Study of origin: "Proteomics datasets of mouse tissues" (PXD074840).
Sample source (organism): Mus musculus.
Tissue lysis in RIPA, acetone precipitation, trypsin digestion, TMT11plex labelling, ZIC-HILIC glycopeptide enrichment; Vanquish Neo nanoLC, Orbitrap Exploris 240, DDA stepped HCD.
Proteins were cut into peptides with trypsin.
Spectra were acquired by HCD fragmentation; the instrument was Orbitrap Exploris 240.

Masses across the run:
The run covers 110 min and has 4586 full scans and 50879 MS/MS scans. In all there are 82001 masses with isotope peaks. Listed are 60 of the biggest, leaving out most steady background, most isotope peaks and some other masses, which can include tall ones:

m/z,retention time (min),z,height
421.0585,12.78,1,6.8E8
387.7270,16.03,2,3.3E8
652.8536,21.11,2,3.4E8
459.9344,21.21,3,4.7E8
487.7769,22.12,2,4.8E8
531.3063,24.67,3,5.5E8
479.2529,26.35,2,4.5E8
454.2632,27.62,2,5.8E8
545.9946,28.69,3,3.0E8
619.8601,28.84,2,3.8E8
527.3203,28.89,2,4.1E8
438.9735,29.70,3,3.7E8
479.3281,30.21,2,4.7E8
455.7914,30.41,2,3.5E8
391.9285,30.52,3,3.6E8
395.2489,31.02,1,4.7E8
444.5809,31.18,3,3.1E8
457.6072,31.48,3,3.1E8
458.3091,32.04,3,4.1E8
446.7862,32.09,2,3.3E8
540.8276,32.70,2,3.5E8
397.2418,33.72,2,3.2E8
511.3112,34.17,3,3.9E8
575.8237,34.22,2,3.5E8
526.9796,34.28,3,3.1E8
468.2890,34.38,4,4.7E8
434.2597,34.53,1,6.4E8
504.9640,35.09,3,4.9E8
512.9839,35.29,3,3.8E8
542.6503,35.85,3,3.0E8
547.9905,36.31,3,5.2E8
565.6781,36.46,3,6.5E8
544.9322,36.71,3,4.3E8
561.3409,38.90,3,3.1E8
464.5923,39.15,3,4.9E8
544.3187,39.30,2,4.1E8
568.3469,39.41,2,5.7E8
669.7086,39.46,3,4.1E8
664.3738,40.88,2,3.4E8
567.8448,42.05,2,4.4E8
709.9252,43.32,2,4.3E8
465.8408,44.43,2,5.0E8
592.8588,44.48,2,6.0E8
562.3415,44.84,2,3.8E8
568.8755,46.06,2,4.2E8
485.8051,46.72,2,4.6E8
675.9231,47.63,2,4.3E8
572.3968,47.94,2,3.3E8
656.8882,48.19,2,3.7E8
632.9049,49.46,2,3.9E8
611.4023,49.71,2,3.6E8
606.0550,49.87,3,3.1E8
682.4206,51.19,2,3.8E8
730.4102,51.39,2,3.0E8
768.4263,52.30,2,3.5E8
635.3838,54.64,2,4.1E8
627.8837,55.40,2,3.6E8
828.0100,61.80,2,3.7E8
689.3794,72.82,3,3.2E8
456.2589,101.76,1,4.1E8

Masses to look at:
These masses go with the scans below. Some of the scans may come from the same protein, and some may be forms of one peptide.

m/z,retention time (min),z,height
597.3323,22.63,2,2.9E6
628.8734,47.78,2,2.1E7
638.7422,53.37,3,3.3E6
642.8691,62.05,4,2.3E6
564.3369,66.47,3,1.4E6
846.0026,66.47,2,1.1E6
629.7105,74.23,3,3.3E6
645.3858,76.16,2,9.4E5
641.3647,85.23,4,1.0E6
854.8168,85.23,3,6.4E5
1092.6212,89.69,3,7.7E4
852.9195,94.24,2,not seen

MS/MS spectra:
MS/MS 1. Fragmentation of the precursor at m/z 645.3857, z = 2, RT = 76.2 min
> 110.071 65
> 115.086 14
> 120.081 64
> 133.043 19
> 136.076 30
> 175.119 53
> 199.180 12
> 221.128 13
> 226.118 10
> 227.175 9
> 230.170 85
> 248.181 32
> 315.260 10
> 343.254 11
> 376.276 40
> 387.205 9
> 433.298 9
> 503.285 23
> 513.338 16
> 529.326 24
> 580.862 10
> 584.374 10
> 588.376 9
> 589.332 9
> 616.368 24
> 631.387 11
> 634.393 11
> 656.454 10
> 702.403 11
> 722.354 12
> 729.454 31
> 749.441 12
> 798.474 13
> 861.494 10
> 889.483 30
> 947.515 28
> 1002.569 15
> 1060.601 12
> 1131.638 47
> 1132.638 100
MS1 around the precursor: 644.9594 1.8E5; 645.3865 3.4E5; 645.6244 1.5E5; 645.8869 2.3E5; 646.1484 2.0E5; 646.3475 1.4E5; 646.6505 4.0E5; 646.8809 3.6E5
Fragment assignments: 175.119: y1 +R | 947.515: y7 | 343.254: b1 +(+229.16)-L | 503.285: b2 +C(+57.02) | 616.368: b3 +L | 729.454: b4 +L | 889.483: b5 +C(+57.02) | 1002.569: b6 +L | 315.260: a1 | 588.376: a3 | 861.494: a5 | 387.205: internal C(+57.02)LL | 133.043: Imm-C(cam) | 230.170: intact tag
Plausible peptides:
#1 (+229.16)-LC(+57.02)LLC(+57.02)LLR (high, 99%)

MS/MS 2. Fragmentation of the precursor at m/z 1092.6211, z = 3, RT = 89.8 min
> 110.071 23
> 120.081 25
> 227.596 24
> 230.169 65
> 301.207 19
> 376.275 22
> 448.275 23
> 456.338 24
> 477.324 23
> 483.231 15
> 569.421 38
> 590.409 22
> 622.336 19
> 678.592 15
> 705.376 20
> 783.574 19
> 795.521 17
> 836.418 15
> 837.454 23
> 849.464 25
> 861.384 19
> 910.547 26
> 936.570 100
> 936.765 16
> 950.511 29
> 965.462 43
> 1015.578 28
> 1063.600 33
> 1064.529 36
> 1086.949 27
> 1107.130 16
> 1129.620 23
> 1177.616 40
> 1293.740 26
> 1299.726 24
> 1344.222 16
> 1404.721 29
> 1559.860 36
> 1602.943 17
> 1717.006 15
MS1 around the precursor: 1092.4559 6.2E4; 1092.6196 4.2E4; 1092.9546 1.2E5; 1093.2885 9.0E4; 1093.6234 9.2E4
Fragment assignments: 376.275: y1 +K(+229.16) | 477.324: y2 +T | 590.409: y3 +L | 1293.740: y9 | 1602.943: y12 +PIV | 936.570: y14²⁺ +LR | 1107.130: y17²⁺ +PED | 301.207: b1 +(+229.16)-A | 448.275: b2 +F | 622.336: b4 +SS | 849.464: b6 +LN | 950.511: b7 +T | 1063.600: b8 +L | 1404.721: b11 +PED | 837.454: b13²⁺ +LR | 1086.949: p-NH3³⁺ | 120.081: Imm-F | 230.169: intact tag
Plausible peptides:
#1 (+229.16)-AFSSLNTLPEDLRPIVPLFC(+57.02)SVLTK(+229.16) (high, 99%)

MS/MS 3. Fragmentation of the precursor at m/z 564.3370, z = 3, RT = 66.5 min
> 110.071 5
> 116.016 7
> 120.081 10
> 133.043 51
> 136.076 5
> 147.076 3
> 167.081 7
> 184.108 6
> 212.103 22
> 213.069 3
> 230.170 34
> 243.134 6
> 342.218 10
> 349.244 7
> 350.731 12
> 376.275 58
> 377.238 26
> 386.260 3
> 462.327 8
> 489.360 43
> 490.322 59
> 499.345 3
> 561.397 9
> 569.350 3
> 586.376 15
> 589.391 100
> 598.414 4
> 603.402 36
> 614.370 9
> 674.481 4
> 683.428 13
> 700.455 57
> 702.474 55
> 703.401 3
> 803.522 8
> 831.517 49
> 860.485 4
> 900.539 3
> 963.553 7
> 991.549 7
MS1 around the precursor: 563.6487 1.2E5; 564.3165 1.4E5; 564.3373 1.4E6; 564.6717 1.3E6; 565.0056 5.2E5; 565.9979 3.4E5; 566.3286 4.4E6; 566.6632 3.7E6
Fragment assignments: 376.275: y1 +K(+229.16) | 489.360: y2 +L | 603.402: y3 +N | 700.455: y4 +P | 350.731: y4²⁺ | 860.485: y5 +C(+57.02) | 377.238: b1 +(+229.16)-F | 490.322: b2 +L | 589.391: b3 +V | 702.474: b4 +L | 831.517: b5 +E | 991.549: b6 +C(+57.02) | 586.376: y3-NH3 | 683.428: y4-NH3 | 342.218: y4-NH3²⁺ | 349.244: a1 | 462.327: a2 | 561.397: a3 | 674.481: a4 | 803.522: a5 | 963.553: a6 | 184.108: internal PN-CO | 212.103: internal PN | 243.134: internal LE | 120.081: Imm-F | 133.043: Imm-C(cam) | 230.170: intact tag
Plausible peptides:
#1 (+229.16)-FLVLEC(+57.02)PNLK(+229.16) (high, 99%)

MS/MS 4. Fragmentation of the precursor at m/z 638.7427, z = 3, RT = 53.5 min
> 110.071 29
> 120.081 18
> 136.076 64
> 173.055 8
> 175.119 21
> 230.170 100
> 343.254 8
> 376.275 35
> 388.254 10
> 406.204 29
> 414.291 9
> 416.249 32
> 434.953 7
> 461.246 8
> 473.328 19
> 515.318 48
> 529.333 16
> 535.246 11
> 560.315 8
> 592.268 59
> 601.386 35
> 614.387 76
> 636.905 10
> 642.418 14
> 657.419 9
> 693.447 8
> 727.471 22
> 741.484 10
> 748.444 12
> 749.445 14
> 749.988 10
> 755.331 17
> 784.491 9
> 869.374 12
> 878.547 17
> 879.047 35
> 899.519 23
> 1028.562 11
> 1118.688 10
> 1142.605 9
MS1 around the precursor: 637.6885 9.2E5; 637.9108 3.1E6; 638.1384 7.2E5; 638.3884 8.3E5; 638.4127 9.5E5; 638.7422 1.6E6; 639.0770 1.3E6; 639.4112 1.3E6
Fragment assignments: 376.275: y1 +K(+229.16) | 601.386: y3 +PQ | 636.905: y7²⁺ | 693.447: y8²⁺ +I | 749.988: y9²⁺ +L | 416.249: b1 +(+229.16)-W | 529.333: b2 +L | 642.418: b3 +I | 741.484: b4 +V | 657.419: b7²⁺ +TNK(+229.16) | 388.254: a1 | 230.170: intact tag
Plausible peptides:
#1 (+229.16)-WLIVTNK(+229.16)PQK(+229.16) (high, 99%)

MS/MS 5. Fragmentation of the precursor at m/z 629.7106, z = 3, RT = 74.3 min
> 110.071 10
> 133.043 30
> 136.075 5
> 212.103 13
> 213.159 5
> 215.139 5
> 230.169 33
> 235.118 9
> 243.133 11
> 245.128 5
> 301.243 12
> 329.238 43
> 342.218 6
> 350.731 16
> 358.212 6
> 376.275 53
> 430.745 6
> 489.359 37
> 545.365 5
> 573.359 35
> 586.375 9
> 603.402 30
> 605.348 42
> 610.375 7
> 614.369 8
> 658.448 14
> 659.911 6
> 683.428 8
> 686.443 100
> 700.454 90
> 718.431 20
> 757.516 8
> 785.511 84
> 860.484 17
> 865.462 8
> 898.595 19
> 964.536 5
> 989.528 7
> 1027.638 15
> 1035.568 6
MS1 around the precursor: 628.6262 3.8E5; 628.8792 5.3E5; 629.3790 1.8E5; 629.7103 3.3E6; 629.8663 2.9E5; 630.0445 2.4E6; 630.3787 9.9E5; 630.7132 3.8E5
Relative to scan 3, the neutral mass is about 196.12 Da heavier. The peaks in common include that scan's y1, y2, y3, y4, y4²⁺ and y5. Moved by the same mass: that scan's b1 to 573.359 (b3 here), b2 to 686.443 (b4 here), b3 to 785.511 (b5 here), b4 to 898.595 (b6 here), b5 to 1027.638 (b7 here).
Fragment assignments: 376.275: y1 +K(+229.16) | 489.359: y2 +L | 603.402: y3 +N | 700.454: y4 +P | 350.731: y4²⁺ | 860.484: y5 +C(+57.02) | 430.745: y5²⁺ | 989.528: y6 +E | 329.238: b1 +(+229.16)-V | 573.359: b3 +PF | 686.443: b4 +L | 785.511: b5 +V | 898.595: b6 +L | 1027.638: b7 +E | 586.375: y3-NH3 | 683.428: y4-NH3 | 342.218: y4-NH3²⁺ | 301.243: a1 | 545.365: a3 | 658.448: a4 | 757.516: a5 | 212.103: internal PN | 213.159: internal LV | 215.139: internal LE-CO | 243.133: internal LE | 245.128: internal PF | 358.212: internal PFL | 133.043: Imm-C(cam) | 230.169: intact tag
Plausible peptides:
#1 (+229.16)-VPFLVLEC(+57.02)PNLK(+229.16) (high, 99%)

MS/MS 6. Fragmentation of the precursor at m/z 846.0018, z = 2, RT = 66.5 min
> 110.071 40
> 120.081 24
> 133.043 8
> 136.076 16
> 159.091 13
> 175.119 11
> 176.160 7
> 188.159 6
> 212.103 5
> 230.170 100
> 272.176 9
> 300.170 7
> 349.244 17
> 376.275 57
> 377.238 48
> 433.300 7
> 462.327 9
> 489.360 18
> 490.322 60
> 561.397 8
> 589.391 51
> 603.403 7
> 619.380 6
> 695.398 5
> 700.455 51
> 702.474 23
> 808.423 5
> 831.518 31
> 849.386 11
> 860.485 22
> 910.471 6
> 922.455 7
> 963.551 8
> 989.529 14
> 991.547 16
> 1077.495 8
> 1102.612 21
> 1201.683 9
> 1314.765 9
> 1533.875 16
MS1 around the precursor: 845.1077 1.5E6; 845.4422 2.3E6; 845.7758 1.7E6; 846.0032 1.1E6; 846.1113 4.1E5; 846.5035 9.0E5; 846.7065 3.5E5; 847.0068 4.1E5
The same neutral mass as scan 3, in a different charge state and at about the same time. The peaks in common include scan 3's b4, b5, b6, y1, y2, y3, y4 and y5.
Fragment assignments: 376.275: y1 +K(+229.16) | 489.360: y2 +L | 603.403: y3 +N | 700.455: y4 +P | 860.485: y5 +C(+57.02) | 989.529: y6 +E | 1102.612: y7 +L | 1201.683: y8 +V | 1314.765: y9 +L | 377.238: b1 +(+229.16)-F | 490.322: b2 +L | 589.391: b3 +V | 702.474: b4 +L | 831.518: b5 +E | 991.547: b6 +C(+57.02) | 349.244: a1 | 462.327: a2 | 561.397: a3 | 963.551: a6 | 212.103: internal PN | 120.081: Imm-F | 133.043: Imm-C(cam) | 230.170: intact tag
Plausible peptides:
#1 (+229.16)-FLVLEC(+57.02)PNLK(+229.16) (high, 99%)

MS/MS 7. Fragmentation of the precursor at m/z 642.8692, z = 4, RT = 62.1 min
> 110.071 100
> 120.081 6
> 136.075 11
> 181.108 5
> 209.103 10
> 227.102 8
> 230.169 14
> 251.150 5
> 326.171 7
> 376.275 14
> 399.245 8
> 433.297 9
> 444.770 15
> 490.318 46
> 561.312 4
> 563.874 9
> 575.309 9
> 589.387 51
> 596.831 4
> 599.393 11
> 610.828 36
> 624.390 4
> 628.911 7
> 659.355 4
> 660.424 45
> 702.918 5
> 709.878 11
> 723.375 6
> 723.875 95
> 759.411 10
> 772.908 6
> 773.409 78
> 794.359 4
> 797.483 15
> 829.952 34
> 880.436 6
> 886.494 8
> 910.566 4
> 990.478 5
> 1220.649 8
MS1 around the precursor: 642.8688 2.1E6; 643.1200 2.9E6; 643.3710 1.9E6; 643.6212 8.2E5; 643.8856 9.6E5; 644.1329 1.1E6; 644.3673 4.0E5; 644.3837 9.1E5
Fragment assignments: 376.275: y1 +K(+229.16) | 433.297: y2 +G | 490.318: y3 +G | 589.387: y4 +V | 660.424: y5 +A | 797.483: y6 +H | 399.245: y6²⁺ | 910.566: y7 +L | 444.770: b3²⁺ +(+229.16)-K(+229.16)WD | 575.309: b5²⁺ +TC(+57.02) | 1220.649: b6 +A | 610.828: b6²⁺ | 659.355: b7²⁺ +P | 723.875: b8²⁺ +E | 773.409: b9²⁺ +V | 829.952: b10²⁺ +I | 886.494: b11²⁺ +L | 181.108: internal HA-CO | 209.103: internal HA | 227.102: internal PE | 251.150: internal LH | 326.171: internal PEV | 110.071: Imm-H | 230.169: intact tag
Plausible peptides:
#1 (+229.16)-K(+229.16)WDTC(+57.02)APEVILHAVGGK(+229.16) (high, 99%)

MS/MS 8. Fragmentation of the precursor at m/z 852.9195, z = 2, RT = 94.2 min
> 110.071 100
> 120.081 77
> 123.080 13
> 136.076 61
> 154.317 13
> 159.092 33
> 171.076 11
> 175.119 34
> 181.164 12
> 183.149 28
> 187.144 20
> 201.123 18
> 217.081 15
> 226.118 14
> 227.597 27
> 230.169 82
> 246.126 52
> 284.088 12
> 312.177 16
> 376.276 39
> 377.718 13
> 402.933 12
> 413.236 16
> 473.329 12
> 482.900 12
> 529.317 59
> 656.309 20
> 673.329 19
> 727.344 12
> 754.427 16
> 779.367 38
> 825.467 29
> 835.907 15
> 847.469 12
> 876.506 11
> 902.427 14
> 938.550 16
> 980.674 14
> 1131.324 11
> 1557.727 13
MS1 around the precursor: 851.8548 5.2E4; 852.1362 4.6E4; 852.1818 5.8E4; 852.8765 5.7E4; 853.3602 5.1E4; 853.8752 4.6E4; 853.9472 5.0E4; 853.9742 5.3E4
Fragment assignments: nothing assigned
Plausible peptides: unidentified

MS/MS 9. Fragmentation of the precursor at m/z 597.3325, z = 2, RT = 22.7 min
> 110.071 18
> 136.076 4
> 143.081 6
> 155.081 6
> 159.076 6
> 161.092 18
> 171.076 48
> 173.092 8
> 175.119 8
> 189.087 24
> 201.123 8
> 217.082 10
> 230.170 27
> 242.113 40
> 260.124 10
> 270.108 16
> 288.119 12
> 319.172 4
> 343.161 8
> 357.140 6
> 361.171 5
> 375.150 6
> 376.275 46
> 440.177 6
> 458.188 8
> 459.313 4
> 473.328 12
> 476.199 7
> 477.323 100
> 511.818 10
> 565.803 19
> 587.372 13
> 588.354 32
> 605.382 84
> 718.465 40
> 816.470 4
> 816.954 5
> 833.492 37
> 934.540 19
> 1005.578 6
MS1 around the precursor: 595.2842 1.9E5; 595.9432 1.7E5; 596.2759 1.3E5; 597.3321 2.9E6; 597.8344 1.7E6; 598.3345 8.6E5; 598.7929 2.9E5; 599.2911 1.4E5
Fragment assignments: 376.275: y1 +K(+229.16) | 477.323: y2 +T | 605.382: y3 +Q | 718.465: y4 +L | 833.492: y5 +D | 934.540: y6 +T | 1005.578: y7 +A | 189.087: b2 +TS | 260.124: b3 +A | 361.171: b4 +T | 476.199: b5 +D | 459.313: y2-H2O | 587.372: y3-H2O | 588.354: y3-NH3 | 816.470: y5-NH3 | 171.076: b2-H2O | 242.113: b3-H2O | 343.161: b4-H2O | 458.188: b5-H2O | 161.092: a2 | 155.081: internal AT-H2O | 159.076: internal SA | 173.092: internal AT | 217.082: internal TD | 270.108: internal ATD-H2O | 288.119: internal ATD | 375.150: internal SATD | 230.170: intact tag
Plausible peptides:
#1 TSATDLQTK(+229.16) (high, 99%)

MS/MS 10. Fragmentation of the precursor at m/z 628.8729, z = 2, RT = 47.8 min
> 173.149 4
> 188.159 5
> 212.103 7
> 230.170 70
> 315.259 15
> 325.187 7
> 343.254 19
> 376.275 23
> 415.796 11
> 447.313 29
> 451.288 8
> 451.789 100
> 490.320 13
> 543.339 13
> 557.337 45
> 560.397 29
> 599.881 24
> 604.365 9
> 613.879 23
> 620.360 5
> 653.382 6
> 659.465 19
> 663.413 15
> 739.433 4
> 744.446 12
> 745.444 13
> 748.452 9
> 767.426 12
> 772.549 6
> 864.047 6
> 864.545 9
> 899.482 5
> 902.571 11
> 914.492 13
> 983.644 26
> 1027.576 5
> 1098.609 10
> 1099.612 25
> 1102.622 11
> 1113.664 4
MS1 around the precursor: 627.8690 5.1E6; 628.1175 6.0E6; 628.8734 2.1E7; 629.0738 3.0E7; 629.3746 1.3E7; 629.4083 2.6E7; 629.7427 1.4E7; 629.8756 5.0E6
Fragment assignments: 376.275: y1 +K(+229.16) | 490.320: y2 +N | 543.339: b3 +(+229.16)-AIE | 767.426: b5 +SH | 739.433: a5 | 620.360: p-NH3²⁺ | 230.170: intact tag
Plausible peptides:
#1 (+229.16)-AIESHNK(+229.16) (very low, 25%)
#2 (+229.16)-IAESHNK(+229.16) (very low, 20%)
#3 none of these (low, 55%)
Two adjacent residues could be the other way round.
Likely co-fragmented peptide: (+229.16)-LSK(+229.16)DPNIVIAK(+229.16) (3+, m/z 629.07): 447.313: y2 | 560.397: y3 | 659.465: y4 | 772.549: y5 | 902.571: b4 | 983.644: y7 | 1113.664: b6

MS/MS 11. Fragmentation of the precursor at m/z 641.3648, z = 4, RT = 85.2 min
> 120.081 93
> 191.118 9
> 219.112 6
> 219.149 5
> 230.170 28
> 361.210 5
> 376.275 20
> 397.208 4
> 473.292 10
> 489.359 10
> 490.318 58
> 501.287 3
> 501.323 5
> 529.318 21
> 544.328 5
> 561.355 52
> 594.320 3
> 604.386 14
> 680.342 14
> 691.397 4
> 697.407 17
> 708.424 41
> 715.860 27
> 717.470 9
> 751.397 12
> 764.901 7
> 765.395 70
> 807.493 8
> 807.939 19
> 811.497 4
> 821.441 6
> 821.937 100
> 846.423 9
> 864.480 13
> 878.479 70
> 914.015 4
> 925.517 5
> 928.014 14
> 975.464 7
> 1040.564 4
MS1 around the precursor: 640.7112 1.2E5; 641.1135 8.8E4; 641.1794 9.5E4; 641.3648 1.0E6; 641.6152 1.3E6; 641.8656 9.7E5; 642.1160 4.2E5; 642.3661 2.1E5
Fragment assignments: 376.275: y1 +K(+229.16) | 490.318: y2 +N | 561.355: y3 +A | 708.424: y4 +F | 807.493: y5 +V | 361.210: b1 +(+229.16)-M | 846.423: b5 | 975.464: b6 +E | 680.342: b9²⁺ +LRD | 715.860: b10²⁺ +A | 765.395: b11²⁺ +V | 821.937: b12²⁺ +L | 878.479: b13²⁺ +L | 928.014: b14²⁺ +V | 473.292: y2-NH3 | 544.328: y3-NH3 | 691.397: y4-NH3 | 191.118: internal FA-CO | 219.112: internal FA | 120.081: Imm-F | 230.170: intact tag
Plausible peptides:
#1 (+229.16)-MLQEDELRDAVLLVFANK(+229.16) (high, 99%)

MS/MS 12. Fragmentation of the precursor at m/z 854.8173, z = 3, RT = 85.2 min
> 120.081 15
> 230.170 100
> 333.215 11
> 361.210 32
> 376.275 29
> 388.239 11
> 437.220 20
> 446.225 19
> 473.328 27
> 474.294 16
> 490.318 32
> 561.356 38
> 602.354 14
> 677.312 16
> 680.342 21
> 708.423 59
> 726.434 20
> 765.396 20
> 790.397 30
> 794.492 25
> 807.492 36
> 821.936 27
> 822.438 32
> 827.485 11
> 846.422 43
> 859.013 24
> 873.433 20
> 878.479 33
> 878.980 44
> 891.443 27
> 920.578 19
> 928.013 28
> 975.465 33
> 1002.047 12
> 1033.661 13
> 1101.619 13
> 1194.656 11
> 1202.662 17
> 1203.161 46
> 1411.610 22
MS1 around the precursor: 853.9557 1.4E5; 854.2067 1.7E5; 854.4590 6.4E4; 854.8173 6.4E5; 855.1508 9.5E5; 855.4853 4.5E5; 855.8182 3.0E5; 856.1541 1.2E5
The same neutral mass as scan 11, at another charge and at about the same time. Recurring here: that scan's b12²⁺, b13²⁺, b14²⁺, y1, y2, y3, y4 and y5.
Fragment assignments: 376.275: y1 +K(+229.16) | 490.318: y2 +N | 561.356: y3 +A | 708.423: y4 +F | 807.492: y5 +V | 920.578: y6 +L | 1033.661: y7 +L | 794.492: y12²⁺ | 859.013: y13²⁺ +E | 1101.619: y17²⁺ | 361.210: b1 +(+229.16)-M | 474.294: b2 +L | 602.354: b3 +Q | 846.422: b5 +ED | 975.465: b6 +E | 680.342: b9²⁺ +LRD | 765.396: b11²⁺ +AV | 821.936: b12²⁺ +L | 878.479: b13²⁺ +L | 928.013: b14²⁺ +V | 333.215: a1 | 120.081: Imm-F | 230.170: intact tag | 822.438: b12²⁺ M+1 | 878.980: b13²⁺ M+1
Plausible peptides:
#1 (+229.16)-MLQEDELRDAVLLVFANK(+229.16) (high, 99%)

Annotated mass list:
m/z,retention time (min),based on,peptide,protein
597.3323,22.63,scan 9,TSATDLQTK(+229.16),Bpnt1
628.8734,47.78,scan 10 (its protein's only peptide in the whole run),(+229.16)-AIESHNK(+229.16) (only a guess),"Nsmce2, if the peptide is right (rests on one peptide)"
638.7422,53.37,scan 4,(+229.16)-WLIVTNK(+229.16)PQK(+229.16),Slc22a26
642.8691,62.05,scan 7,(+229.16)-K(+229.16)WDTC(+57.02)APEVILHAVGGK(+229.16),Bpnt1
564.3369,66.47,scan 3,(+229.16)-FLVLEC(+57.02)PNLK(+229.16),Ostc
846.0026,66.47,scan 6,(+229.16)-FLVLEC(+57.02)PNLK(+229.16),Ostc
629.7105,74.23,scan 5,(+229.16)-VPFLVLEC(+57.02)PNLK(+229.16),Ostc
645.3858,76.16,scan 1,(+229.16)-LC(+57.02)LLC(+57.02)LLR,Slc22a26
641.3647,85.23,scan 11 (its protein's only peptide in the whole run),(+229.16)-MLQEDELRDAVLLVFANK(+229.16),Arf5 (rests on one peptide)
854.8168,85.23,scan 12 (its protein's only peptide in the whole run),(+229.16)-MLQEDELRDAVLLVFANK(+229.16),Arf5 (rests on one peptide)
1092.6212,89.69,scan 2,(+229.16)-AFSSLNTLPEDLRPIVPLFC(+57.02)SVLTK(+229.16),Pitrm1
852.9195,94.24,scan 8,unlabelled,-

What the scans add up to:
- Scans 1 and 4: 2 peptides of Solute carrier family 22 (organic cation transporter), member 26 (Slc22a26, Q91WJ2). These scans cover residues 285-294 and 350-357 of its 552 residues.
- Scans 3, 5 and 6: 2 peptides of Oligosaccharyltransferase complex subunit OSTC (Ostc, Q78XF5). These scans cover residues 7-18 of its 149 residues.
- Scans 7 and 9: 2 peptides of 3'(2'),5'-bisphosphate nucleotidase 1 (Bpnt1, Q9Z0S1). These scans cover residues 41-49 and 245-261 of its 308 residues.